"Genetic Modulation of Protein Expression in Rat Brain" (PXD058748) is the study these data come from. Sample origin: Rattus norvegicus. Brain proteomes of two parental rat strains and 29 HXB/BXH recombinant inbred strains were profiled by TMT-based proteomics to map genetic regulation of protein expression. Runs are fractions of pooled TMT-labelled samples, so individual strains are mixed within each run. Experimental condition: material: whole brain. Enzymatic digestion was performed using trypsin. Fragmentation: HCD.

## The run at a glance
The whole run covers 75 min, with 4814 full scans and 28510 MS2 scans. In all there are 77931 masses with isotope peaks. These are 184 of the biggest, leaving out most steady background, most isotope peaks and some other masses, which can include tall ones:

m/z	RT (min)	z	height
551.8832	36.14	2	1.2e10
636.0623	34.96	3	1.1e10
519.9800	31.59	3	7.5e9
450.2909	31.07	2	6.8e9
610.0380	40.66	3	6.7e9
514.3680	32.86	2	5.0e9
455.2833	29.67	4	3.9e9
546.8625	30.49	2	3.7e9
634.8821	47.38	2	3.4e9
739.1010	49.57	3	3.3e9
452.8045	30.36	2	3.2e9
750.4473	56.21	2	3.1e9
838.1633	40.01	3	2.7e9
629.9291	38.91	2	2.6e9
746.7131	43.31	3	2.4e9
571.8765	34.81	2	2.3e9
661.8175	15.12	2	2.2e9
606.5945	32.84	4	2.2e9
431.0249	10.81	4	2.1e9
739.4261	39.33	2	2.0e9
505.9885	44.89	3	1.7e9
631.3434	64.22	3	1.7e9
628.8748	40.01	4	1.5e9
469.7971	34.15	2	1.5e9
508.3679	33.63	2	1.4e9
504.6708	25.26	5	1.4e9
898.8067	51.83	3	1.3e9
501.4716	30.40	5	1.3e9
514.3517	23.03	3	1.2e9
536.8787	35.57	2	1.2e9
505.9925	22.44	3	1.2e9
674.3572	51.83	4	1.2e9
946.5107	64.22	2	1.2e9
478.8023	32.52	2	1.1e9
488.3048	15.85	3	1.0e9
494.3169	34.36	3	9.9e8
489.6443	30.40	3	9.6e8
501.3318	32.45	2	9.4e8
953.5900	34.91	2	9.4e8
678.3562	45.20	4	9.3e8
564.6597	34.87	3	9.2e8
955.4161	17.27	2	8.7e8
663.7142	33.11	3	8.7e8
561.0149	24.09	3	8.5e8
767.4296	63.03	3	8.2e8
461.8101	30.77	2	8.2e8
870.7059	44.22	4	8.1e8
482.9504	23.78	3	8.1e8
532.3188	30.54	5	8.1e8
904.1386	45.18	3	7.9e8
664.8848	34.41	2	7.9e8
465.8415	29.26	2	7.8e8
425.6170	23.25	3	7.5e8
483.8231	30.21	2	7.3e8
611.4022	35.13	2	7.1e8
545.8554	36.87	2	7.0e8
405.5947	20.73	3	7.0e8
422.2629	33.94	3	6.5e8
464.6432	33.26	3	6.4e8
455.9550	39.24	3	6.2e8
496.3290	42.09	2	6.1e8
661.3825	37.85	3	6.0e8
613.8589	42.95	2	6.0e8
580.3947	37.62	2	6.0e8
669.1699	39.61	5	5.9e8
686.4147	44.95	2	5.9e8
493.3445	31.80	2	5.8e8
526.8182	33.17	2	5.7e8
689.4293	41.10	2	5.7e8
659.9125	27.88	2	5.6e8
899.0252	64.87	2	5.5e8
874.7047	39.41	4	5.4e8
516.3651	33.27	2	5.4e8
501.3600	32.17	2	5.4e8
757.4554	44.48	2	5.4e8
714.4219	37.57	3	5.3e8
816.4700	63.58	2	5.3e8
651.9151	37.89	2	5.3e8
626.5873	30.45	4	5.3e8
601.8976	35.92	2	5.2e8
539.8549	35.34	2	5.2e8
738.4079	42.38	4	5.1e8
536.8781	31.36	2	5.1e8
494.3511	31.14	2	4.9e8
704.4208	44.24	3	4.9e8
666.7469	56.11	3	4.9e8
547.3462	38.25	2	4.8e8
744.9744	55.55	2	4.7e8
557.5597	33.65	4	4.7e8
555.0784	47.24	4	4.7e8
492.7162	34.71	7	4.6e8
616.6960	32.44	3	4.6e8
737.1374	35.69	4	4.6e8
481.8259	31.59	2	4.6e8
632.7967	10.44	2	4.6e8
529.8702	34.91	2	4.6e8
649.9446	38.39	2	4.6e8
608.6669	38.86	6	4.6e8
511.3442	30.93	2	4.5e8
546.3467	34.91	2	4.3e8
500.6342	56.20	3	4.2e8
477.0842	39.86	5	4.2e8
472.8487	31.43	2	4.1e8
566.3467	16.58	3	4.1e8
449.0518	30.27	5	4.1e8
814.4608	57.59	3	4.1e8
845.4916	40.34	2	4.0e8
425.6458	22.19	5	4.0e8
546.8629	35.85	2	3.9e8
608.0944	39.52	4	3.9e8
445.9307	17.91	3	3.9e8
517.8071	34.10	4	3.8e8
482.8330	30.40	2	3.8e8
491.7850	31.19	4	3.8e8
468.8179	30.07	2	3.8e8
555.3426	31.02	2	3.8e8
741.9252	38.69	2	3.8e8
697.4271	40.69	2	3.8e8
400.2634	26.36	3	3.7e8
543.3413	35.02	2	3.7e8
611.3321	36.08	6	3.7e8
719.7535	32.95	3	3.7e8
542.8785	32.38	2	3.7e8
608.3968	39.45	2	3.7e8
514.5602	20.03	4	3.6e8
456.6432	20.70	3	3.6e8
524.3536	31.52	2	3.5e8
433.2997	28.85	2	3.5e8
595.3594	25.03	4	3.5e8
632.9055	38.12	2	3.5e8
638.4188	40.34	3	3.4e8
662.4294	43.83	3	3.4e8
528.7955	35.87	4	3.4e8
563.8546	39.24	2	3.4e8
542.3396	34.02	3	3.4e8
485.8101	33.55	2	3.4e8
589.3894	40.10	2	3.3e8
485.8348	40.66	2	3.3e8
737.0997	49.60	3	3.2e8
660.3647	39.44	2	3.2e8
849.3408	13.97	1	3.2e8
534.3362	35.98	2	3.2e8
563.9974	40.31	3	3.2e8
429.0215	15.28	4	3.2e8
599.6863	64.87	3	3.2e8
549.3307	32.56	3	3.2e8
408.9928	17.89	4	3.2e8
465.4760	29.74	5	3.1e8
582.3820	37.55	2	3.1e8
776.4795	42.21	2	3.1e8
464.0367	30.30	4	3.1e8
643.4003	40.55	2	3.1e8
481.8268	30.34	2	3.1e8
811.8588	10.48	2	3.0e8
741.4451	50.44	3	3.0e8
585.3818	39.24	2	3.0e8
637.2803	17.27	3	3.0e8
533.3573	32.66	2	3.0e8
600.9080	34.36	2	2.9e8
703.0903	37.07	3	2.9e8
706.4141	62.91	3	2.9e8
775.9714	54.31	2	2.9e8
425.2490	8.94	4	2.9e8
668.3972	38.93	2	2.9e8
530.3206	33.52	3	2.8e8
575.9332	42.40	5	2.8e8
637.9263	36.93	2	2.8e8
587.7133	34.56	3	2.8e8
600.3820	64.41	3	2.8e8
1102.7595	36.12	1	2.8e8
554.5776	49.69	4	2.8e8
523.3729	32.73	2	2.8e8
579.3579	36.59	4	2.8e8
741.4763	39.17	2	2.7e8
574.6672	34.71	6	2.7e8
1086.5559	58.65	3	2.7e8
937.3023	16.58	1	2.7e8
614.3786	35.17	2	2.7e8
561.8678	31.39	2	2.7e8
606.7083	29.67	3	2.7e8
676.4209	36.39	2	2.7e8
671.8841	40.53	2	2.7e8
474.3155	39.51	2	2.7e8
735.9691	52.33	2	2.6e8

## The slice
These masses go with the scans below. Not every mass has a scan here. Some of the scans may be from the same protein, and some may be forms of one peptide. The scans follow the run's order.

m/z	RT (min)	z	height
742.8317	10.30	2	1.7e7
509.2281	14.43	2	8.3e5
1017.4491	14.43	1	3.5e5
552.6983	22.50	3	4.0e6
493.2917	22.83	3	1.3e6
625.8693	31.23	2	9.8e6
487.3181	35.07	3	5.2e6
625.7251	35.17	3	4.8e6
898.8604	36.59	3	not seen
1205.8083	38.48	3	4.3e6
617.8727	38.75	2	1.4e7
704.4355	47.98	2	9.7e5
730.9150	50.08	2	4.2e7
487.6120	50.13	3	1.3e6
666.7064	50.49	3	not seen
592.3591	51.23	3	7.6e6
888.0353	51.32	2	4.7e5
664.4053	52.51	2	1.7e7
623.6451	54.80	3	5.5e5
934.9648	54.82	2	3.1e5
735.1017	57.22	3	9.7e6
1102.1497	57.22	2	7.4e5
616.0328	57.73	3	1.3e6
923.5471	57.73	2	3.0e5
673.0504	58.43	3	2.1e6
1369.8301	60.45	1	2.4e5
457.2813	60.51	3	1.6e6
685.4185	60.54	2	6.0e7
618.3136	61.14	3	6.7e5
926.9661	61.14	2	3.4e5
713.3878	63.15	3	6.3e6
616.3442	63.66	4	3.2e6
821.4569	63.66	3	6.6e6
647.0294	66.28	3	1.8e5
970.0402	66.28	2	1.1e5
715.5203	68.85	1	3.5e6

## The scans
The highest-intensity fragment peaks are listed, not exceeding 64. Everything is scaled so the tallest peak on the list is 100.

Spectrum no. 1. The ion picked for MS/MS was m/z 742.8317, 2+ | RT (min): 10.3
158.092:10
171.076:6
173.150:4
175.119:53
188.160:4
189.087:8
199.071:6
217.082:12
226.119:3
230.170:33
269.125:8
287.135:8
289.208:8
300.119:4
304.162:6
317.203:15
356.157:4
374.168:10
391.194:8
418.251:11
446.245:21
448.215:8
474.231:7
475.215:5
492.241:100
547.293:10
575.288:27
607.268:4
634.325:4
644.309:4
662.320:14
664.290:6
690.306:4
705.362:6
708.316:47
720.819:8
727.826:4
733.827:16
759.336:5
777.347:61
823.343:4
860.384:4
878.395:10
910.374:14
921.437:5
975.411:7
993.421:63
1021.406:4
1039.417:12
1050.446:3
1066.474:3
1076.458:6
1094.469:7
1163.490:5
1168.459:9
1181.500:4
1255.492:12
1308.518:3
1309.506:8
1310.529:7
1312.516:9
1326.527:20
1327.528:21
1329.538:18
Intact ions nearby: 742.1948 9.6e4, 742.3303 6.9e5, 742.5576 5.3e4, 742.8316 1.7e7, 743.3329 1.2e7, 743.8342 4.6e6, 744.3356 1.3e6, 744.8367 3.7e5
Marked peaks: 175.119 is y1; 304.162 is y2; 391.194 is y3; 492.241 is y4; 607.268 is y5; 708.316 is y6; 823.343 is y7; 910.374 is y8; 1039.417 is y9; 1168.459 is y10; 317.203 is b1; 446.245 is b2; 575.288 is b3; 662.320 is b4; 777.347 is b5; 878.395 is b6; 993.421 is b7; 1094.469 is b8; 1181.500 is b9; 158.092 is y1-NH3; 287.135 is y2-NH3; 374.168 is y3-NH3; 474.231 is y4-H2O; 475.215 is y4-NH3; 690.306 is y6-H2O; 1021.406 is y9-H2O; 644.309 is b4-H2O; 759.336 is b5-H2O; 860.384 is b6-H2O; 975.411 is b7-H2O; 1076.458 is b8-H2O; 1163.490 is b9-H2O; 289.208 is a1; 418.251 is a2; 547.293 is a3; 634.325 is a4; 1066.474 is a8; 733.827 is precursor-H2O^2+; 171.076 is TS-H2O internal; 189.087 is TS internal; 199.071 is ES-H2O internal; 217.082 is ES internal; 230.170 is tag ion
First choice: [+229.1629]-SEESDTDTSER (confidence 99%)
Protein: Oxysterol-binding protein (Osbpl8, A0A0G2JXN8)

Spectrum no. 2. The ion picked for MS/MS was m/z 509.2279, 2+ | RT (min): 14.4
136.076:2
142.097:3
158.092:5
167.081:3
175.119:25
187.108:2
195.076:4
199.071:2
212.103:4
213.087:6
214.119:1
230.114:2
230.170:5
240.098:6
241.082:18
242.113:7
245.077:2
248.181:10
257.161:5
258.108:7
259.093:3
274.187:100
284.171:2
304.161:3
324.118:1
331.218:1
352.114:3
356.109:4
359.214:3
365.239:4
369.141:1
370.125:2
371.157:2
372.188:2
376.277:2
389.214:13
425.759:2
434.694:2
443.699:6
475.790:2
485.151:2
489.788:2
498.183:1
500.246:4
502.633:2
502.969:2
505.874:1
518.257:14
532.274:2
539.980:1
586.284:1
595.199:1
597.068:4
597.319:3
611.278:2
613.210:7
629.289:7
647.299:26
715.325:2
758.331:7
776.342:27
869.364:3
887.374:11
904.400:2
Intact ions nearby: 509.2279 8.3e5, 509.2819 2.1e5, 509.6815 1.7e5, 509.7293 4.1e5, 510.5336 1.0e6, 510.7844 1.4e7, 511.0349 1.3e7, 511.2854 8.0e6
Marked peaks: 175.119 is y1; 274.187 is y2; 389.214 is y3; 518.257 is y4; 647.299 is y5; 776.342 is y6; 904.400 is y7; 242.113 is b2; 371.157 is b3; 158.092 is y1-NH3; 257.161 is y2-NH3; 372.188 is y3-NH3; 500.246 is y4-H2O; 629.289 is y5-H2O; 758.331 is y6-H2O; 887.374 is y7-NH3; 443.699 is y7-H2O^2+; 214.119 is a2; 230.114 is QE-CO internal; 240.098 is QE-H2O internal; 241.082 is EE-H2O internal; 245.077 is ED internal; 258.108 is QE internal; 259.093 is EE internal
First choice: [+42.0106]-AQEEEDVR (confidence 99%)
Protein: Protein archease (Zbtb8os, A0ABK0LUJ7)

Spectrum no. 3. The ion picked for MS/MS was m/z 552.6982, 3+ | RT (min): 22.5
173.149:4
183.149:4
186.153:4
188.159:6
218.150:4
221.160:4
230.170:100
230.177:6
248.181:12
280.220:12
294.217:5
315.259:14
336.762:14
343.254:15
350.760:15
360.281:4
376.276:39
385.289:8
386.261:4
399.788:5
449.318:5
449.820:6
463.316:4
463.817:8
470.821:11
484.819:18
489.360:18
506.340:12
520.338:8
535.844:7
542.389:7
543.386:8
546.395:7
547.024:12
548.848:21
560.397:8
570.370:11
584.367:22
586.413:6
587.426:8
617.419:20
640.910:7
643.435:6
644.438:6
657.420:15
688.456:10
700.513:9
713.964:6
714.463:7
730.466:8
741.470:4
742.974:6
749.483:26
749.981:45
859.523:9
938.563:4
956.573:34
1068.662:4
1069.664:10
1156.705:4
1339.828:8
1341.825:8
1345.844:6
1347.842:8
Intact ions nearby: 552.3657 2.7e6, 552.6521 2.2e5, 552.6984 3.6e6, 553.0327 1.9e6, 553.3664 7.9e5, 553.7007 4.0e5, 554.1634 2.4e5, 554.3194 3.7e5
Marked peaks: 376.276 is y1; 489.360 is y2; 560.397 is y3; 617.419 is y4; 688.456 is y5; 859.523 is y7; 956.573 is y8; 657.420 is y9^2+; 343.254 is b1; 700.513 is b2; 350.760 is b2^2+; 484.819 is b5^2+; 520.338 is b6^2+; 548.848 is b7^2+; 584.367 is b8^2+; 640.910 is b9^2+; 542.389 is y3-H2O; 315.259 is a1; 547.024 is precursor-NH3^3+; 230.170 is tag ion
First choice: [+229.1629]-IK[+229.1629]PGNAGAIK[+229.1629] (confidence 99%)
Protein: CST complex subunit CTC1 (Ctc1, A0A8I6AE77)
Likely also present: [+229.1629]-K[+229.1629]PIQSGPLK[+229.1629] (3+, m/z 552.36): 586.413 is y3; 643.435 is y4; 730.466 is y5; 1068.662 is y8

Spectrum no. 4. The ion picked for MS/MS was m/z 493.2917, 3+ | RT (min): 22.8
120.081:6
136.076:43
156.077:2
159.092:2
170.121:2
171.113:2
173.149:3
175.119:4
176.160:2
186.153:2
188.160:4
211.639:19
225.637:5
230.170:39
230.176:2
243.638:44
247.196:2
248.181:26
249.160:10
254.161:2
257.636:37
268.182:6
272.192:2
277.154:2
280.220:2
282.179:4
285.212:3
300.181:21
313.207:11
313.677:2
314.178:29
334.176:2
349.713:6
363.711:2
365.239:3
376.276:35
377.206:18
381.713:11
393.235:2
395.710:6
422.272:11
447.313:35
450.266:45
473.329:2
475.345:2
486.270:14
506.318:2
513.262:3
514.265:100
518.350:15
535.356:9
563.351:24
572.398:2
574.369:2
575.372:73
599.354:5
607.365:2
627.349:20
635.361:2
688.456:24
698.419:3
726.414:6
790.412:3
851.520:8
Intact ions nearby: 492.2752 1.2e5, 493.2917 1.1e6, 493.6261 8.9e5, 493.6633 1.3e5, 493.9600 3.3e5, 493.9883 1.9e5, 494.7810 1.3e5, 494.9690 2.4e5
Marked peaks: 376.276 is y1; 447.313 is y2; 518.350 is y3; 575.372 is y4; 688.456 is y5; 851.520 is y6; 377.206 is b1; 514.265 is b2; 257.636 is b2^2+; 627.349 is b3; 314.178 is b3^2+; 790.412 is b4; 395.710 is b4^2+; 450.266 is b2-CH4SO; 563.351 is b3-CH4SO; 726.414 is b4-CH4SO; 486.270 is a2; 599.354 is a3; 171.113 is LG internal; 249.160 is LY-CO internal; 277.154 is LY internal; 334.176 is YLG internal; 136.076 is imm(Y); 230.170 is tag ion
First choice: [+229.1629]-M[+15.9949]HLYLGAAK[+229.1629] (confidence 99%)
Protein: Acetyl-CoA carboxylase 1 (Acaca, P11497)

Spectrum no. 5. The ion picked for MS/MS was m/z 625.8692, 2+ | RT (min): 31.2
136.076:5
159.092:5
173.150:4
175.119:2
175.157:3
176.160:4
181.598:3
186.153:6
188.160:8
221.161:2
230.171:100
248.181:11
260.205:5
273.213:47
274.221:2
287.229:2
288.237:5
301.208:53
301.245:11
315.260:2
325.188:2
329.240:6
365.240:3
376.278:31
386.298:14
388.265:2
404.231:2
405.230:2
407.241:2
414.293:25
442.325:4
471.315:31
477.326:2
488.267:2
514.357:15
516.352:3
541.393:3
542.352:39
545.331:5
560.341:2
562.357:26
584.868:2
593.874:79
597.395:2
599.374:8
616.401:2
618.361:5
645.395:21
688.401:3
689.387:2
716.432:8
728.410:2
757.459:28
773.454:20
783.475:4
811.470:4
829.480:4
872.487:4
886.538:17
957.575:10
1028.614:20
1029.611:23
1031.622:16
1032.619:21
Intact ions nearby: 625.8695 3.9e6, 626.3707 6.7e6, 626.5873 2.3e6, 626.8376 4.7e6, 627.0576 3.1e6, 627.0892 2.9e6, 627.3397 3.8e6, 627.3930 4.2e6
Marked peaks: 376.278 is y1; 562.357 is y2; 301.208 is b1; 414.293 is b2; 471.315 is b3; 542.352 is b4; 689.387 is b5; 545.331 is y2-NH3; 645.395 is y3-CH4SO; 716.432 is y4-CH4SO; 773.454 is y5-CH4SO; 886.538 is y6-CH4SO; 811.470 is b6-CH4SO; 273.213 is a1; 386.298 is a2; 514.357 is a4; 593.874 is precursor-CH4SO^2+; 159.092 is imm(W); 230.171 is tag ion
First choice: [+229.1629]-ALGAM[+15.9949]WK[+229.1629] (confidence 99%)
Protein: E3 ubiquitin-protein ligase TRIM9 (Trim9, Q91ZY8)

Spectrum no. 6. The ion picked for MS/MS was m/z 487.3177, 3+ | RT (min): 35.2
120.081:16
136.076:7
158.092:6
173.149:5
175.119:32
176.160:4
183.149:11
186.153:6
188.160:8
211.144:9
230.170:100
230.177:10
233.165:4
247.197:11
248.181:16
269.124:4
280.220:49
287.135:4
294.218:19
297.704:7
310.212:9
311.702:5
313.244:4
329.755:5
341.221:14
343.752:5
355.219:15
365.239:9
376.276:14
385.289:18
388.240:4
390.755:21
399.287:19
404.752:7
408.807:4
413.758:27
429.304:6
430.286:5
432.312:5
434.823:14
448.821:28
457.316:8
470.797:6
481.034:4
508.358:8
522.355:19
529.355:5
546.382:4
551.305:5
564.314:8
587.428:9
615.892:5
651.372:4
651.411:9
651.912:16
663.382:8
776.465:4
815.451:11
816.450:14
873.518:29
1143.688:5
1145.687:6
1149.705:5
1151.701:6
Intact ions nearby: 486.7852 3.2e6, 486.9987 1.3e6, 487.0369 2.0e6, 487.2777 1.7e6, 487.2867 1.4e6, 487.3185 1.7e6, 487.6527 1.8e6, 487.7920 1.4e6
Marked peaks: 175.119 is y1; 564.314 is y4; 663.382 is y5; 776.465 is y6; 873.518 is y7; 587.428 is b1; 294.218 is b1^2+; 399.287 is b3^2+; 448.821 is b4^2+; 522.355 is b5^2+; 158.092 is y1-NH3; 287.135 is y2-NH3; 310.212 is PLV internal; 120.081 is imm(F); 230.170 is tag ion
First choice: [+229.1629]-K[+229.1629]PLVFLER (confidence 99%)
Protein: Coiled-coil domain containing 97 (Ccdc97, D4A4L2)

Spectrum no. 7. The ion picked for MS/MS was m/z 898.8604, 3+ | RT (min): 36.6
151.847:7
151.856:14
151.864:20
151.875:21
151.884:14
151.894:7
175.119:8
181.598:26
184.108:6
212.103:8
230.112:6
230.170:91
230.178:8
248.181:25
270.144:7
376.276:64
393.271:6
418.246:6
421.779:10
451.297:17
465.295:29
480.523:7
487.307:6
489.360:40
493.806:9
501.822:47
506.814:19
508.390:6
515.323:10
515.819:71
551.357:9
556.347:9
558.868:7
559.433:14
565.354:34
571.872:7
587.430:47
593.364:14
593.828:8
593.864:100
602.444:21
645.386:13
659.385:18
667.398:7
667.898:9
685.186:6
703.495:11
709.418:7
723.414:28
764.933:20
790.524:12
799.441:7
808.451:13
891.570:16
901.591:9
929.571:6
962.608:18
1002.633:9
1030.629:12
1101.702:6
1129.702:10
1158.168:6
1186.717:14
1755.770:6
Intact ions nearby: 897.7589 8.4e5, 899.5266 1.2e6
Marked peaks: 376.276 is y1; 489.360 is y2; 602.444 is y3; 703.495 is y4; 790.524 is y5; 891.570 is y6; 962.608 is y7; 587.430 is b1; 393.271 is b3^2+; 421.779 is b4^2+; 465.295 is b5^2+; 1030.629 is b6; 515.819 is b6^2+; 1129.702 is b7; 565.354 is b7^2+; 1186.717 is b8; 593.864 is b8^2+; 659.385 is b9^2+; 723.414 is b10^2+; 506.814 is b6-H2O^2+; 556.347 is b7-H2O^2+; 764.933 is b11-H2O^2+; 808.451 is b12-H2O^2+; 559.433 is a1; 1002.633 is a6; 1101.702 is a7; 212.103 is QT-H2O internal; 230.112 is QT internal; 230.170 is tag ion
First choice: [+229.1629]-K[+229.1629]PTGSTVGMQTSVATSTLLK[+229.1629] (confidence 99%)
Protein: Diphosphomevalonate decarboxylase (Mvd, Q62967)

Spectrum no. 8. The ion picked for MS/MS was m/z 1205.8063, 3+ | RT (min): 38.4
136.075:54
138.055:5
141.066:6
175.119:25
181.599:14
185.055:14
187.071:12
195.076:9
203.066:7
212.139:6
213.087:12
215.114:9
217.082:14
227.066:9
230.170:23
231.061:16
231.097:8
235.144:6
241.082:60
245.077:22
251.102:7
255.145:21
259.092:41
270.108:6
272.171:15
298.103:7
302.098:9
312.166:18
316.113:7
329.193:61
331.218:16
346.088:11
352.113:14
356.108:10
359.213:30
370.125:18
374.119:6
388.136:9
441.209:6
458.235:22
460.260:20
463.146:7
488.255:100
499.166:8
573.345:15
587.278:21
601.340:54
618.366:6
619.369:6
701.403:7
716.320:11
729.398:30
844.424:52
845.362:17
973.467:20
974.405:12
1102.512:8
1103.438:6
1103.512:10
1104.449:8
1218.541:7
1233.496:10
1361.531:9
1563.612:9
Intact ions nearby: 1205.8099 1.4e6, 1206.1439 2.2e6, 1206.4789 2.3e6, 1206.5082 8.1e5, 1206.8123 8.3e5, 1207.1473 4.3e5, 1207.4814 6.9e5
Marked peaks: 175.119 is y1; 272.171 is y2; 329.193 is y3; 458.235 is y4; 587.278 is y5; 716.320 is y6; 845.362 is y7; 974.405 is y8; 1103.438 is y9; 1361.531 is y11; 359.213 is b1; 488.255 is b2; 601.340 is b3; 729.398 is b4; 844.424 is b5; 973.467 is b6; 1102.512 is b7; 255.145 is y2-NH3; 312.166 is y3-NH3; 441.209 is y4-NH3; 331.218 is a1; 460.260 is a2; 573.345 is a3; 701.403 is a4; 187.071 is EG internal; 203.066 is DD-CO internal; 217.082 is DE-CO internal; 227.066 is DE-H2O internal; 231.061 is DD internal; 231.097 is EE-CO internal; 241.082 is EE-H2O internal; 245.077 is DE internal; 259.092 is EE internal; 298.103 is EGE-H2O internal; 302.098 is DEG internal; 316.113 is EGE internal; 346.088 is DDD internal; 356.108 is DEE-H2O internal; 370.125 is EEE-H2O internal; 374.119 is DEE internal; 388.136 is EEE internal; 136.075 is imm(Y); 230.170 is tag ion; 1103.512 is b7 M+1; 1104.449 is y9 M+1
First choice: [+229.1629]-EEIQDEEDDDDYVDEGEEEEEEEEEGPR (confidence 99%)
Protein: Acidic leucine-rich nuclear phosphoprotein 32 family member E (Anp32e, Q5XIE0)

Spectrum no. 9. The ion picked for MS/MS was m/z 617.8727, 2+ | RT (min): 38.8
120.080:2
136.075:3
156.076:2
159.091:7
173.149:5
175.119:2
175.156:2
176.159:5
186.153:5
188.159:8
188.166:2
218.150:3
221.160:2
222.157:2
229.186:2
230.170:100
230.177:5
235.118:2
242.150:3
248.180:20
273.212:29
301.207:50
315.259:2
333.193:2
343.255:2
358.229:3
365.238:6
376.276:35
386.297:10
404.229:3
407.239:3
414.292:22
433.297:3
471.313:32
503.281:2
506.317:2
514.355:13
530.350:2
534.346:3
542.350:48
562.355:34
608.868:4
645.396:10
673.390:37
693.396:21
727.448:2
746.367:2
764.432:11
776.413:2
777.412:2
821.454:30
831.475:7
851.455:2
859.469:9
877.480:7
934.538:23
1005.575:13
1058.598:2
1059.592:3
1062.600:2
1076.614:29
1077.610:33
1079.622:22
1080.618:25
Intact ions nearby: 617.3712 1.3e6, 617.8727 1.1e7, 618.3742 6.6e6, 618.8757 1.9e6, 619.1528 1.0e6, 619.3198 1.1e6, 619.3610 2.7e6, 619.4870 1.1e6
Relative to scan 5, this peptide measures about 15.99 Da lighter. The peaks in common include that scan's b1, b2, b3, b4, y1 and y2. Moved by the same mass: that scan's b5 to 673.390.
Marked peaks: 376.276 is y1; 562.355 is y2; 693.396 is y3; 764.432 is y4; 821.454 is y5; 934.538 is y6; 301.207 is b1; 414.292 is b2; 471.313 is b3; 542.350 is b4; 673.390 is b5; 859.469 is b6; 273.212 is a1; 386.297 is a2; 514.355 is a4; 645.396 is a5; 831.475 is a6; 608.868 is precursor-H2O^2+; 242.150 is LGA internal; 159.091 is imm(W); 230.170 is tag ion
First choice: [+229.1629]-ALGAMWK[+229.1629] (confidence 99%)
Protein: E3 ubiquitin-protein ligase TRIM9 (Trim9, Q91ZY8)

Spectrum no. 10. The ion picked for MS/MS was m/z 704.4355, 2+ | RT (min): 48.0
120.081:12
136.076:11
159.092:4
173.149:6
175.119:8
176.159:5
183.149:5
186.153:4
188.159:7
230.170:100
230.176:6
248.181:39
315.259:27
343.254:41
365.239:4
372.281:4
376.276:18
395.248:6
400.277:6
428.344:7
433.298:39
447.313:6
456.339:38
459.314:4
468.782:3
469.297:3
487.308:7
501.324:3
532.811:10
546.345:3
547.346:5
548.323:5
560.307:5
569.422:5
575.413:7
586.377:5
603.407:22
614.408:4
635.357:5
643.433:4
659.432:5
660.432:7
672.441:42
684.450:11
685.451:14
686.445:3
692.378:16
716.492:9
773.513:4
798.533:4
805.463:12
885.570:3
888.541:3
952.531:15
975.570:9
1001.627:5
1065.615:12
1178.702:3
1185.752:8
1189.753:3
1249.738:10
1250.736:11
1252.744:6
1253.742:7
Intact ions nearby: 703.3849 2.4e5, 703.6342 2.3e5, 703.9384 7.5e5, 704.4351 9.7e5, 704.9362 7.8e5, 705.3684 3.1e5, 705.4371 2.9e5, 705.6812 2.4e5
Marked peaks: 376.276 is y1; 433.298 is y2; 548.323 is y3; 635.357 is y4; 692.378 is y5; 805.463 is y6; 952.531 is y7; 1065.615 is y8; 343.254 is b1; 456.339 is b2; 603.407 is b3; 716.492 is b4; 773.513 is b5; 975.570 is b7; 315.259 is a1; 428.344 is a2; 575.413 is a3; 120.081 is imm(F); 230.170 is tag ion
First choice: [+229.1629]-LLFLGSDGK[+229.1629] (confidence 99%)
Protein: Serine/threonine-protein kinase SMG1 (Smg1, A0A8I6GK52)

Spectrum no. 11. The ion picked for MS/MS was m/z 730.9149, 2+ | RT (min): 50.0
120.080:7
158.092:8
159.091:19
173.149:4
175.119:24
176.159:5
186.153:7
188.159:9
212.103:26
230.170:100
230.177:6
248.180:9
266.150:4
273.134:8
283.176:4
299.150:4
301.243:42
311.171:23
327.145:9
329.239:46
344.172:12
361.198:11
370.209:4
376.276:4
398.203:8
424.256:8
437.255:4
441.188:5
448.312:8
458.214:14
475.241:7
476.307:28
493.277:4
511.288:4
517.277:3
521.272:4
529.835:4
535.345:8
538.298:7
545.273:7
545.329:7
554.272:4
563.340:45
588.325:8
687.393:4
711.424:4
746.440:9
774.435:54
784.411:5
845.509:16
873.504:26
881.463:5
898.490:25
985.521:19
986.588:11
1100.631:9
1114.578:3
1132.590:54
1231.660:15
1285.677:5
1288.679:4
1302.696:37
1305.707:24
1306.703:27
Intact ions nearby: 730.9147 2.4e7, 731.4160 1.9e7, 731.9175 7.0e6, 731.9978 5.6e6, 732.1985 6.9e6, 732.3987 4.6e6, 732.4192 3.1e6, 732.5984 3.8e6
Marked peaks: 175.119 is y1; 361.198 is y2; 475.241 is y3; 588.325 is y4; 687.393 is y5; 898.490 is y7; 985.521 is y8; 1132.590 is y9; 329.239 is b1; 476.307 is b2; 563.340 is b3; 774.435 is b5; 873.504 is b6; 986.588 is b7; 1100.631 is b8; 158.092 is y1-NH3; 344.172 is y2-NH3; 458.214 is y3-NH3; 784.411 is y6-NH3; 881.463 is y7-NH3; 1114.578 is y9-H2O; 545.329 is b3-H2O; 301.243 is a1; 448.312 is a2; 535.345 is a3; 746.440 is a5; 845.509 is a6; 212.103 is PN internal; 311.171 is PNV internal; 398.203 is SPNV internal; 424.256 is PNVL internal; 538.298 is PNVLN internal; 120.080 is imm(F); 159.091 is imm(W); 230.170 is tag ion
First choice: [+229.1629]-VFSPNVLNWR (confidence 99%)
Protein: C-reactive protein (Crp, P48199)

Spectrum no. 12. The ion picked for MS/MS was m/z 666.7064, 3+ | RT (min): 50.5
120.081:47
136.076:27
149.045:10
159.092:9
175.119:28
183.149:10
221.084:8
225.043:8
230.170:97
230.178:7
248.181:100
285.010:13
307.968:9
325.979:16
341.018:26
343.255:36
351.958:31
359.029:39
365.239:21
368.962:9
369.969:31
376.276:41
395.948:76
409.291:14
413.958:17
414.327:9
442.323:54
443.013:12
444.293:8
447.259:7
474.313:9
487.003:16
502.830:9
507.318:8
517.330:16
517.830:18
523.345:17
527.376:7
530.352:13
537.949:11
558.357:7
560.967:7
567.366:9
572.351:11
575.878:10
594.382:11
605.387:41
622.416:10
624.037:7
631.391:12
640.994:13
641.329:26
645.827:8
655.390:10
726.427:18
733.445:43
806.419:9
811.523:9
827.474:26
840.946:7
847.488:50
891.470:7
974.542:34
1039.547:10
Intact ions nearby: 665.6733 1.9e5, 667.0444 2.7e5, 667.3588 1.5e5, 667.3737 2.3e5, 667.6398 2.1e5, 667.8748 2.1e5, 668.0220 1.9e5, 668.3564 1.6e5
Marked peaks: 175.119 is y1; 444.293 is y4; 572.351 is y5; 891.470 is y8; 343.255 is b1; 442.323 is b2; 605.387 is b3; 733.445 is b4; 847.488 is b5; 655.390 is y6-CH4SO; 726.427 is y7-CH4SO; 827.474 is y8-CH4SO; 974.542 is y9-CH4SO; 414.327 is a2; 120.081 is imm(F); 136.076 is imm(Y); 230.170 is tag ion
First choice: [+229.1629]-LVYQNIFTAM[+15.9949]QAVVR (confidence 99%)
Protein: Guanine nucleotide-binding protein subunit alpha-11 (Gna11, Q9JID2)

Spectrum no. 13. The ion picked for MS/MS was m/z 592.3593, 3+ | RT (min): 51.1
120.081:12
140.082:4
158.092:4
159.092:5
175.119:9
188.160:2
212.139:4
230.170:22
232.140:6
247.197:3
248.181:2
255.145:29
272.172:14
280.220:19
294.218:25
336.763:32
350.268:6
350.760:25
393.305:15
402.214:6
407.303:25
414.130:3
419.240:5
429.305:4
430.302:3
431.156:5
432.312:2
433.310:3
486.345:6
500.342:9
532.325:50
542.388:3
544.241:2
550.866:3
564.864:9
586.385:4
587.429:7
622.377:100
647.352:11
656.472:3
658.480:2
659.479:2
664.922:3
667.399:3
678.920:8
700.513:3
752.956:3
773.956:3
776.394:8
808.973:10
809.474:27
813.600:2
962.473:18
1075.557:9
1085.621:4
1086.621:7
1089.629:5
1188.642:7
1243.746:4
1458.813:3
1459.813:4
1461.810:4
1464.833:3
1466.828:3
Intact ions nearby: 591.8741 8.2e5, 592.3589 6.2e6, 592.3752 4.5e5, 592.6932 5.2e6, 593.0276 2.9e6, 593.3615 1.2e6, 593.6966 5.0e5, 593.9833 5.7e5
Marked peaks: 175.119 is y1; 272.172 is y2; 419.240 is y3; 532.325 is y4; 647.352 is y5; 776.394 is y6; 962.473 is y7; 1075.557 is y8; 1188.642 is y9; 587.429 is b1; 294.218 is b1^2+; 700.513 is b2; 350.760 is b2^2+; 813.600 is b3; 407.303 is b3^2+; 500.342 is b4^2+; 564.864 is b5^2+; 1243.746 is b6; 622.377 is b6^2+; 678.920 is b7^2+; 158.092 is y1-NH3; 255.145 is y2-NH3; 402.214 is y3-NH3; 431.156 is WED internal; 544.241 is IWED internal; 120.081 is imm(F); 159.092 is imm(W); 230.170 is tag ion
First choice: [+229.1629]-K[+229.1629]IIWEDIFPR (confidence 99%)
Protein: Glycogen debranching enzyme (Agl, A6HVA9)

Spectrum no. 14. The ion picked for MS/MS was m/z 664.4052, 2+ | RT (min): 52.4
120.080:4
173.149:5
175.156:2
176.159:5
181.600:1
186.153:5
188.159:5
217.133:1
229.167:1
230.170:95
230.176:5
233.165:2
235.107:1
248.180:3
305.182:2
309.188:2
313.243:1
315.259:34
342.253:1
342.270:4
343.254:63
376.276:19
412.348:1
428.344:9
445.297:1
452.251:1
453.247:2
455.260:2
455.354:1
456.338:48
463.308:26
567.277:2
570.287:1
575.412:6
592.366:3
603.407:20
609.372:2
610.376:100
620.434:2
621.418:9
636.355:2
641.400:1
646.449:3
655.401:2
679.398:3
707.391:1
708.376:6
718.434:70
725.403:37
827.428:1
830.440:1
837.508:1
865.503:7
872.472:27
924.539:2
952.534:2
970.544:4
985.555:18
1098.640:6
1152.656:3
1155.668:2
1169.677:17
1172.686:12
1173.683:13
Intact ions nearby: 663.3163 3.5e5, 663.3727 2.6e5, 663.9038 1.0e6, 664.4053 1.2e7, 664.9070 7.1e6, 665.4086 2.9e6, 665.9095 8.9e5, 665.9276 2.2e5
Marked peaks: 376.276 is y1; 463.308 is y2; 610.376 is y3; 725.403 is y4; 872.472 is y5; 985.555 is y6; 343.254 is b1; 456.338 is b2; 603.407 is b3; 718.434 is b4; 865.503 is b5; 952.534 is b6; 445.297 is y2-H2O; 592.366 is y3-H2O; 707.391 is y4-H2O; 708.376 is y4-NH3; 315.259 is a1; 428.344 is a2; 575.412 is a3; 837.508 is a5; 924.539 is a6; 655.401 is precursor-H2O^2+; 235.107 is FS internal; 120.080 is imm(F); 230.170 is tag ion
First choice: [+229.1629]-LLFDFSK[+229.1629] (confidence 99%)
Protein: Electrogenic sodium bicarbonate cotransporter 4 (Slc4a5, Q6RI88)

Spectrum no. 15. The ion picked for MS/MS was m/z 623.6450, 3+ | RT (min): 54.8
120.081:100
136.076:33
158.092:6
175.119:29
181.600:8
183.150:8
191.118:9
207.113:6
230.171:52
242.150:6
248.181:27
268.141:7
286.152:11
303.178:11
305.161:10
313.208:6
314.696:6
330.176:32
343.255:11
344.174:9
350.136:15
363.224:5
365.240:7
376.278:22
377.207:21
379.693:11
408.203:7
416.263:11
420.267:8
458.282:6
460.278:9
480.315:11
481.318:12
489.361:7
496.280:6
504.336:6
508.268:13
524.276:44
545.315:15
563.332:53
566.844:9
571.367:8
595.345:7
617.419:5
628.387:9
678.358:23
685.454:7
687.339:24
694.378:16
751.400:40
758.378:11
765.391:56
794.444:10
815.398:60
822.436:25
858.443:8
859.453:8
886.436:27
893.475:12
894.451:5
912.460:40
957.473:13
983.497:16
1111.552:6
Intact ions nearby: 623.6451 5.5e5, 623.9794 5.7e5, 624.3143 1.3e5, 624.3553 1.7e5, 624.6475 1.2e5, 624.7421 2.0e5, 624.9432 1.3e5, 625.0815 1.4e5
Marked peaks: 175.119 is y1; 303.178 is y2; 416.263 is y3; 563.332 is y4; 678.358 is y5; 765.391 is y6; 912.460 is y7; 983.497 is y8; 1111.552 is y10; 377.207 is b1; 524.276 is b2; 687.339 is b3; 758.378 is b4; 815.398 is b5; 886.436 is b6; 957.473 is b7; 158.092 is y1-NH3; 286.152 is y2-NH3; 894.451 is y7-H2O; 460.278 is b2-CH4SO; 694.378 is b4-CH4SO; 751.400 is b5-CH4SO; 822.436 is b6-CH4SO; 893.475 is b7-CH4SO; 496.280 is a2; 858.443 is a6; 242.150 is LQ internal; 350.136 is FSD internal; 120.081 is imm(F); 136.076 is imm(Y); 230.171 is tag ion; 859.453 is a6 M+1
First choice: [+229.1629]-M[+15.9949]FYAGAAFSDFLQR (confidence 99%)
Protein: Diacylglycerol kinase iota (Dgki, F1MAB7)

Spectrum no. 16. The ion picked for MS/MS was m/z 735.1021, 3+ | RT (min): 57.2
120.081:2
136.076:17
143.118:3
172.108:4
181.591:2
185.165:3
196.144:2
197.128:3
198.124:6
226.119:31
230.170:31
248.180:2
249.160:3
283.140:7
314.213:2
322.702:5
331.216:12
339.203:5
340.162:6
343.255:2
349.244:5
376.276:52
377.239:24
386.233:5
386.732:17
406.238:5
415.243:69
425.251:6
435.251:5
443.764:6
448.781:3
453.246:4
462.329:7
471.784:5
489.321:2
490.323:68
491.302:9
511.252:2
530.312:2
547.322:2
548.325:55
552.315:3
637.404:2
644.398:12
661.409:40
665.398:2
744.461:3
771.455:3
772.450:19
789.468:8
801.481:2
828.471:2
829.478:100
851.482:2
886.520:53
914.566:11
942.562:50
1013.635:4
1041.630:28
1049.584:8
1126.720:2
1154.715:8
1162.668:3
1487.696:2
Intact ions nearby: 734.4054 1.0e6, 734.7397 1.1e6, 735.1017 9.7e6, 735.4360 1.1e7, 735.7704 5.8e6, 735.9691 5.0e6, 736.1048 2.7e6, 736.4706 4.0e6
Marked peaks: 376.276 is y1; 491.302 is y2; 548.325 is y3; 661.409 is y4; 789.468 is y5; 886.520 is y6; 443.764 is y6^2+; 1049.584 is y7; 1162.668 is y8; 377.239 is b1; 490.323 is b2; 644.398 is b4; 772.450 is b5; 829.478 is b6; 942.562 is b7; 1041.630 is b8; 1154.715 is b9; 530.312 is y3-H2O; 771.455 is y5-H2O; 386.233 is y5-H2O^2+; 435.251 is y6-NH3^2+; 349.244 is a1; 462.329 is a2; 744.461 is a5; 801.481 is a6; 914.566 is a7; 1013.635 is a8; 1126.720 is a9; 198.124 is PQ-CO internal; 226.119 is PQ internal; 283.140 is PGQ internal; 339.203 is PQI internal; 340.162 is PGQG internal; 453.246 is PGQGL internal; 511.252 is PQIGD internal; 552.315 is PGQGLV internal; 120.081 is imm(F); 136.076 is imm(Y); 230.170 is tag ion
First choice: [+229.1629]-FLPGQGLVLYPQIGDK[+229.1629] (confidence 99%)
Protein: Ephrin-B2 (Efnb2, A6IWT6)

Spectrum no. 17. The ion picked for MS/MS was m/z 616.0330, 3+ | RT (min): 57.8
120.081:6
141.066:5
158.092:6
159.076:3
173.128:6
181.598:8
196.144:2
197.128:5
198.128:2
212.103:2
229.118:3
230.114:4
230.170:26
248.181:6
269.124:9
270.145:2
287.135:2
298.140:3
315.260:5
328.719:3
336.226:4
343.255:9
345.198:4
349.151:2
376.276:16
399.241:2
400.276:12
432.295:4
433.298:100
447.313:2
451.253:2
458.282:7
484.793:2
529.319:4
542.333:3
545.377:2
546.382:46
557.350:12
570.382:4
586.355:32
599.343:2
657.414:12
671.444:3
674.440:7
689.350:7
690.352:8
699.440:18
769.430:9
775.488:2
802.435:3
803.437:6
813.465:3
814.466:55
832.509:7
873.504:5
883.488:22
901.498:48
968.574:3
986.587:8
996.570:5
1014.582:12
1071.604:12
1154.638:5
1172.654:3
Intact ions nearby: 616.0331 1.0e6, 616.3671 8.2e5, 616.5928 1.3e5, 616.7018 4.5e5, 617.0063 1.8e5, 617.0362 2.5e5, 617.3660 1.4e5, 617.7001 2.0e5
Marked peaks: 376.276 is y1; 433.298 is y2; 546.382 is y3; 674.440 is y4; 775.488 is y5; 832.509 is y6; 343.255 is b1; 400.276 is b2; 586.355 is b3; 699.440 is b4; 814.466 is b5; 901.498 is b6; 1014.582 is b7; 1071.604 is b8; 1172.654 is b9; 657.414 is y4-NH3; 883.488 is b6-H2O; 996.570 is b7-H2O; 1154.638 is b9-H2O; 315.260 is a1; 671.444 is a4; 873.504 is a6; 986.587 is a7; 141.066 is GT-H2O internal; 159.076 is GT internal; 212.103 is TQ-H2O internal; 229.118 is LD internal; 230.114 is TQ internal; 269.124 is GTQ-H2O internal; 287.135 is GTQ internal; 230.170 is tag ion
First choice: [+229.1629]-IGWLDSLGTQIGK[+229.1629] (confidence 99%)
Protein: Voltage-gated inwardly rectifying potassium channel KCNH7 (Kcnh7, O54852)

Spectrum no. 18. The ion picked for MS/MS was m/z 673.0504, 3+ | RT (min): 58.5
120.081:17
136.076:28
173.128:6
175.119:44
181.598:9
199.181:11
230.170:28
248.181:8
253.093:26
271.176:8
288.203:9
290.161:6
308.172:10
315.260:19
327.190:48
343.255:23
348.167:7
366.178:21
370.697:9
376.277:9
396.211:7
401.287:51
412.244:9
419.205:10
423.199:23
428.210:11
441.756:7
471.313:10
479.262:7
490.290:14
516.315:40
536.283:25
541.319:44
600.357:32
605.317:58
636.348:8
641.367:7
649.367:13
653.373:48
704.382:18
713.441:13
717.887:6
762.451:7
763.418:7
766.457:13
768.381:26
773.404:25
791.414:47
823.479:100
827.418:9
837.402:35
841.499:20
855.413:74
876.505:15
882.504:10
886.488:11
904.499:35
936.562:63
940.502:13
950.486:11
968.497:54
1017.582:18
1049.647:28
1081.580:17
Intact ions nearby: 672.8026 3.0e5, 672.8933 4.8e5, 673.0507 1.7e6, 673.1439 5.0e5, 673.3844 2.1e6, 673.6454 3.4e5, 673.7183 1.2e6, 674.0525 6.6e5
Marked peaks: 175.119 is y1; 288.203 is y2; 401.287 is y3; 516.315 is y4; 653.373 is y5; 327.190 is y5^2+; 766.457 is y6; 823.479 is y7; 412.244 is y7^2+; 936.562 is y8; 1049.647 is y9; 343.255 is b1; 490.290 is b2; 605.317 is b3; 768.381 is b4; 855.413 is b5; 968.497 is b6; 1081.580 is b7; 271.176 is y2-NH3; 636.348 is y5-NH3; 541.319 is b3-CH4SO; 704.382 is b4-CH4SO; 791.414 is b5-CH4SO; 837.402 is b5-H2O; 904.499 is b6-CH4SO; 950.486 is b6-H2O; 1017.582 is b7-CH4SO; 315.260 is a1; 827.418 is a5; 940.502 is a6; 253.093 is HD internal; 308.172 is GIH internal; 366.178 is IHD internal; 423.199 is GIHD internal; 479.262 is IHDI internal; 136.076 is imm(Y); 230.170 is tag ion
First choice: [+229.1629]-IM[+15.9949]DYSLLLGIHDIIR (confidence 99%)
Protein: Phosphatidylinositol 5-phosphate 4-kinase type-2 gamma (Pip4k2c, O88370)

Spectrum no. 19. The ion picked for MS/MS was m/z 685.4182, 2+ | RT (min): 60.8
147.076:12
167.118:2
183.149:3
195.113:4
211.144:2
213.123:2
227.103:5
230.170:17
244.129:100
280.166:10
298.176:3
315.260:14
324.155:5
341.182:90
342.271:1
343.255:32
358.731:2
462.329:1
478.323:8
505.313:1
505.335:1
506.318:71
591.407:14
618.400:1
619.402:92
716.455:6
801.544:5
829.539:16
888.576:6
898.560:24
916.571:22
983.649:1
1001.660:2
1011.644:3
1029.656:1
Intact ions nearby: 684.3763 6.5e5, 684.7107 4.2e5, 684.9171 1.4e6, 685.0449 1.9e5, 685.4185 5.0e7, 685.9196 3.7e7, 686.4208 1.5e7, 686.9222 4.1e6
Marked peaks: 147.076 is y1; 244.129 is y2; 341.182 is y3; 343.255 is b1; 506.318 is b2; 619.402 is b3; 716.455 is b4; 829.539 is b5; 916.571 is b6; 1029.656 is b7; 227.103 is y2-NH3; 324.155 is y3-NH3; 898.560 is b6-H2O; 1011.644 is b7-H2O; 315.260 is a1; 478.323 is a2; 591.407 is a3; 801.544 is a5; 888.576 is a6; 1001.660 is a7; 167.118 is PP-CO internal; 183.149 is LP-CO internal; 195.113 is PP internal; 211.144 is LP internal; 280.166 is PLS-H2O internal; 298.176 is PLS internal; 230.170 is tag ion
First choice: [+229.1629]-IYLPLSLPPQ (confidence 99%)
Protein: ATP synthase complex subunit 8 (Mt-atp8, Q5UAJ5)

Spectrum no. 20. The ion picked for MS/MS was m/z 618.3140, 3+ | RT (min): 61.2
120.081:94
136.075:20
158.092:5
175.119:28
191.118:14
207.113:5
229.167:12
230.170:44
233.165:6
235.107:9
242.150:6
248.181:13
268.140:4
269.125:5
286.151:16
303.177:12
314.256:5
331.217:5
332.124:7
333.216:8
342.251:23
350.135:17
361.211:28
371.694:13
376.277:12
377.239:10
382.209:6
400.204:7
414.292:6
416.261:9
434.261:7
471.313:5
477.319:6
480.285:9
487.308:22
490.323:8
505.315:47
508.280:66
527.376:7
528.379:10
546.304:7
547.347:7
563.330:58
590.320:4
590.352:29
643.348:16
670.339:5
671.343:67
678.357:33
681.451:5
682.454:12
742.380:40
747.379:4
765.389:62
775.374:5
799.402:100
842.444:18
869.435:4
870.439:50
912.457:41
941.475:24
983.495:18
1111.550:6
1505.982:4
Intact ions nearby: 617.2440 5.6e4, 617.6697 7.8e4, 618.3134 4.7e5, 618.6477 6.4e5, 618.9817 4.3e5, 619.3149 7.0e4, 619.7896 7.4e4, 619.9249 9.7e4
Relative to scan 15, the neutral mass is about 15.99 Da lighter. Shared peaks include that scan's y2, y3, y4, y5, y6, y7, y8 and y10. Shifted by that mass: that scan's b1 to 361.211, b2 to 508.280, b3 to 671.343, b4 to 742.380, b5 to 799.402.
Marked peaks: 175.119 is y1; 303.177 is y2; 416.261 is y3; 563.330 is y4; 678.357 is y5; 765.389 is y6; 912.457 is y7; 983.495 is y8; 1111.550 is y10; 361.211 is b1; 508.280 is b2; 671.343 is b3; 742.380 is b4; 799.402 is b5; 870.439 is b6; 941.475 is b7; 158.092 is y1-NH3; 286.151 is y2-NH3; 546.304 is y4-NH3; 747.379 is y6-H2O; 333.216 is a1; 480.285 is a2; 643.348 is a3; 842.444 is a6; 207.113 is YA-CO internal; 235.107 is YA internal; 242.150 is LQ internal; 332.124 is FSD-H2O internal; 350.135 is FSD internal; 120.081 is imm(F); 136.075 is imm(Y); 230.170 is tag ion
First choice: [+229.1629]-MFYAGAAFSDFLQR (confidence 99%)
Protein: Diacylglycerol kinase iota (Dgki, F1MAB7)

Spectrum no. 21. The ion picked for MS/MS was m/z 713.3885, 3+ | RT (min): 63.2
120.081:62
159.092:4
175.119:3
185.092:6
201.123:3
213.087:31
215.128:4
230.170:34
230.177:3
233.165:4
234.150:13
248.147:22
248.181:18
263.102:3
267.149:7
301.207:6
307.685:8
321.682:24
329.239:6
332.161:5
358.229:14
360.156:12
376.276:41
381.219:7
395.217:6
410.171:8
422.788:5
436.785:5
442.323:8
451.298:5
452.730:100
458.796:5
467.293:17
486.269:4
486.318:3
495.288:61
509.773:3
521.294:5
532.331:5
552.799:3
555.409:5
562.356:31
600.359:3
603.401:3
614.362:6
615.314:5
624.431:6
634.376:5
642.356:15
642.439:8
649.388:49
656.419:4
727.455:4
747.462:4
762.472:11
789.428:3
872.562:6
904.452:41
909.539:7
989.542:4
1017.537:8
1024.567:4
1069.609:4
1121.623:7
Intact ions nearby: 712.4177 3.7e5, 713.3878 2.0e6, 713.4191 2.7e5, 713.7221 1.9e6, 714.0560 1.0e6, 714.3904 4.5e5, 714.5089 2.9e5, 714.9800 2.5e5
Marked peaks: 376.276 is y1; 562.356 is y2; 649.388 is y3; 762.472 is y4; 909.539 is y5; 1024.567 is y6; 1121.623 is y7; 301.207 is b1; 358.229 is b2; 495.288 is b3; 248.147 is b3^2+; 642.356 is b4; 321.682 is b4^2+; 789.428 is b5; 395.217 is b5^2+; 904.452 is b6; 452.730 is b6^2+; 1017.537 is b7; 615.314 is b9^2+; 552.799 is y7-NH3^2+; 467.293 is a3; 614.362 is a4; 989.542 is a7; 185.092 is PD-CO internal; 201.123 is LS internal; 213.087 is PD internal; 263.102 is FD internal; 360.156 is PDF internal; 410.171 is FFD internal; 120.081 is imm(F); 159.092 is imm(W); 230.170 is tag ion
First choice: [+229.1629]-AGHFFDLPDFLSWK[+229.1629] (confidence 99%)
Protein: FGGY carbohydrate kinase domain-containing protein (Fggy, F1LSP9)

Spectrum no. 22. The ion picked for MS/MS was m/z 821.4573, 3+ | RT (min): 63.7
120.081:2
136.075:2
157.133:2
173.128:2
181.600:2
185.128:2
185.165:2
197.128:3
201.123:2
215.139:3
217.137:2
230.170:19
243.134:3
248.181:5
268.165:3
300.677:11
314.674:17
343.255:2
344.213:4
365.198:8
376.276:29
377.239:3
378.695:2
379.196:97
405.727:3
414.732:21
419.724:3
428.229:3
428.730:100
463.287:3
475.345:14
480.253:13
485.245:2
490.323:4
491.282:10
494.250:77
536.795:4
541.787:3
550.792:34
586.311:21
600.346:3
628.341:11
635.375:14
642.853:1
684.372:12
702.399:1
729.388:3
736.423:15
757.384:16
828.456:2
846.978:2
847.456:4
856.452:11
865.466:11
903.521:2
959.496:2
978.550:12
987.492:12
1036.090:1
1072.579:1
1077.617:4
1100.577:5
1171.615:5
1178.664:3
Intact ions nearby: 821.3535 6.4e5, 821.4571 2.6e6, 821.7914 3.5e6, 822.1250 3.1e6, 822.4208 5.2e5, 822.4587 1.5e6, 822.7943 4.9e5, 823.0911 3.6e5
Marked peaks: 376.276 is y1; 475.345 is y2; 635.375 is y3; 736.423 is y4; 865.466 is y5; 978.550 is y6; 1077.617 is y7; 1178.664 is y8; 344.213 is b1; 491.282 is b2; 628.341 is b3; 314.674 is b3^2+; 757.384 is b4; 379.196 is b4^2+; 856.452 is b5; 428.730 is b5^2+; 987.492 is b6; 494.250 is b6^2+; 1100.577 is b7; 550.792 is b7^2+; 1171.615 is b8; 586.311 is b8^2+; 642.853 is b9^2+; 847.456 is y5-H2O; 419.724 is b5-H2O^2+; 485.245 is b6-H2O^2+; 541.787 is b7-H2O^2+; 684.372 is b10-H2O^2+; 463.287 is a2; 600.346 is a3; 729.388 is a4; 828.456 is a5; 959.496 is a6; 1072.579 is a7; 157.133 is LA-CO internal; 173.128 is TV-CO internal; 185.128 is LA internal; 197.128 is LT-H2O internal; 201.123 is TV internal; 215.139 is LT internal; 243.134 is LE internal; 120.081 is imm(F); 230.170 is tag ion
First choice: [+229.1629]-NFHEVMLALTVLETC[+57.0215]VK[+229.1629] (confidence 99%)
Protein: Target of myb1 homolog (Chicken) (Tom1, Q5XI21)

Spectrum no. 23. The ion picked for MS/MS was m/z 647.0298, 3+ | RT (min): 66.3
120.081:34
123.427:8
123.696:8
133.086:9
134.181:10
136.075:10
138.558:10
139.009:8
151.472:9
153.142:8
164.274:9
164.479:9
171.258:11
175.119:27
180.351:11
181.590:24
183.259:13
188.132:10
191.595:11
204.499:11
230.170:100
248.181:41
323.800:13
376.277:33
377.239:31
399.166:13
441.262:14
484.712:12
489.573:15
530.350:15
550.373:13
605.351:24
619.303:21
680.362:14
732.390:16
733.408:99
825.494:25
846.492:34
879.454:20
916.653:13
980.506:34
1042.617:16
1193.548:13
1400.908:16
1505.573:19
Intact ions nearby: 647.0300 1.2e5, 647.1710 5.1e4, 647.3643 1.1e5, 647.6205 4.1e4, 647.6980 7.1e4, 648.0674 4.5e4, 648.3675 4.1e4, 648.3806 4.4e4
Marked peaks: 175.119 is y1; 619.303 is y5; 732.390 is y6; 879.454 is y7; 980.506 is y8; 377.239 is b1; 605.351 is b3; 733.408 is b4; 846.492 is b5; 1042.617 is b7-H2O; 120.081 is imm(F); 230.170 is tag ion
First choice: [+229.1629]-FVEQLITFLSLEDR (confidence 99%)
Protein: Proteasome activator complex subunit 4 (Psme4, A0A0G2KAX0)

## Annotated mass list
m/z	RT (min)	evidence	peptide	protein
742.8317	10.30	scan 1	[+229.1629]-SEESDTDTSER	Osbpl8
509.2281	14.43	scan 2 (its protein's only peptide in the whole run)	[+42.0106]-AQEEEDVR	Zbtb8os (rests on one peptide)
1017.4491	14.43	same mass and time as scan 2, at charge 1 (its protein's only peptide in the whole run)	[+42.0106]-AQEEEDVR	Zbtb8os (rests on one peptide)
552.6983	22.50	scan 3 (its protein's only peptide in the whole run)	[+229.1629]-IK[+229.1629]PGNAGAIK[+229.1629]	Ctc1 (rests on one peptide)
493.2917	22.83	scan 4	[+229.1629]-M[+15.9949]HLYLGAAK[+229.1629]	Acaca
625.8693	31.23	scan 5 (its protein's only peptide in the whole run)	[+229.1629]-ALGAM[+15.9949]WK[+229.1629]	Trim9 (rests on one peptide)
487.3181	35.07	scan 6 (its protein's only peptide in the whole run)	[+229.1629]-K[+229.1629]PLVFLER	Ccdc97 (rests on one peptide)
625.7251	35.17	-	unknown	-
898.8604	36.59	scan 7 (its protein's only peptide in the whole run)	[+229.1629]-K[+229.1629]PTGSTVGMQTSVATSTLLK[+229.1629]	Mvd (rests on one peptide)
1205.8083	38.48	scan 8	[+229.1629]-EEIQDEEDDDDYVDEGEEEEEEEEEGPR	Anp32e
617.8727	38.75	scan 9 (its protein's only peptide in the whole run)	[+229.1629]-ALGAMWK[+229.1629]	Trim9 (rests on one peptide)
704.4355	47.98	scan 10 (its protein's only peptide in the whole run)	[+229.1629]-LLFLGSDGK[+229.1629]	Smg1 (rests on one peptide)
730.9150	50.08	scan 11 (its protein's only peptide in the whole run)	[+229.1629]-VFSPNVLNWR	Crp (rests on one peptide)
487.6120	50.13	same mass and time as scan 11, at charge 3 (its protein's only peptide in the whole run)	[+229.1629]-VFSPNVLNWR	Crp (rests on one peptide)
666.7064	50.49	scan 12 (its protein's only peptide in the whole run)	[+229.1629]-LVYQNIFTAM[+15.9949]QAVVR	Gna11 (rests on one peptide)
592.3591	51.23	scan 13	[+229.1629]-K[+229.1629]IIWEDIFPR	Agl
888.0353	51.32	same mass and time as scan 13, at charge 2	[+229.1629]-K[+229.1629]IIWEDIFPR	Agl
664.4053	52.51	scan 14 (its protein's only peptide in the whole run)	[+229.1629]-LLFDFSK[+229.1629]	Slc4a5 (rests on one peptide)
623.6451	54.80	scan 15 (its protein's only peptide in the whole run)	[+229.1629]-M[+15.9949]FYAGAAFSDFLQR	Dgki (rests on one peptide)
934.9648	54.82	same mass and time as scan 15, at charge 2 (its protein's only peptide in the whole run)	[+229.1629]-M[+15.9949]FYAGAAFSDFLQR	Dgki (rests on one peptide)
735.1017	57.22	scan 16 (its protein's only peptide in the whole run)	[+229.1629]-FLPGQGLVLYPQIGDK[+229.1629]	Efnb2 (rests on one peptide)
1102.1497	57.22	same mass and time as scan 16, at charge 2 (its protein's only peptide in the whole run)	[+229.1629]-FLPGQGLVLYPQIGDK[+229.1629]	Efnb2 (rests on one peptide)
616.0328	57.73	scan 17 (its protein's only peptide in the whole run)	[+229.1629]-IGWLDSLGTQIGK[+229.1629]	Kcnh7 (rests on one peptide)
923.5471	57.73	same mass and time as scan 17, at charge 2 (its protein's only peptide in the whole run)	[+229.1629]-IGWLDSLGTQIGK[+229.1629]	Kcnh7 (rests on one peptide)
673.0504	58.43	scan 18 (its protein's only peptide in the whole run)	[+229.1629]-IM[+15.9949]DYSLLLGIHDIIR	Pip4k2c (rests on one peptide)
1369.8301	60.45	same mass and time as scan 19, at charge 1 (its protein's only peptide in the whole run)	[+229.1629]-IYLPLSLPPQ	Mt-atp8 (rests on one peptide)
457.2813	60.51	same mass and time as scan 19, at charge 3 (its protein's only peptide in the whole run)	[+229.1629]-IYLPLSLPPQ	Mt-atp8 (rests on one peptide)
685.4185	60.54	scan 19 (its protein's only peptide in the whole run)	[+229.1629]-IYLPLSLPPQ	Mt-atp8 (rests on one peptide)
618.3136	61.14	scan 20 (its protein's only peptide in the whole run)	[+229.1629]-MFYAGAAFSDFLQR	Dgki (rests on one peptide)
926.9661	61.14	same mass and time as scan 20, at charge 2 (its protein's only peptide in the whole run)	[+229.1629]-MFYAGAAFSDFLQR	Dgki (rests on one peptide)
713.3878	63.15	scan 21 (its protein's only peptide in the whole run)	[+229.1629]-AGHFFDLPDFLSWK[+229.1629]	Fggy (rests on one peptide)
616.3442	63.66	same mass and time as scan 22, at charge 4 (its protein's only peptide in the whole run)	[+229.1629]-NFHEVMLALTVLETC[+57.0215]VK[+229.1629]	Tom1 (rests on one peptide)
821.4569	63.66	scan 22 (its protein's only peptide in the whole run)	[+229.1629]-NFHEVMLALTVLETC[+57.0215]VK[+229.1629]	Tom1 (rests on one peptide)
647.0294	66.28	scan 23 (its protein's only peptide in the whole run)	[+229.1629]-FVEQLITFLSLEDR	Psme4 (rests on one peptide)
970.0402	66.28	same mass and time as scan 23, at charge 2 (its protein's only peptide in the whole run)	[+229.1629]-FVEQLITFLSLEDR	Psme4 (rests on one peptide)
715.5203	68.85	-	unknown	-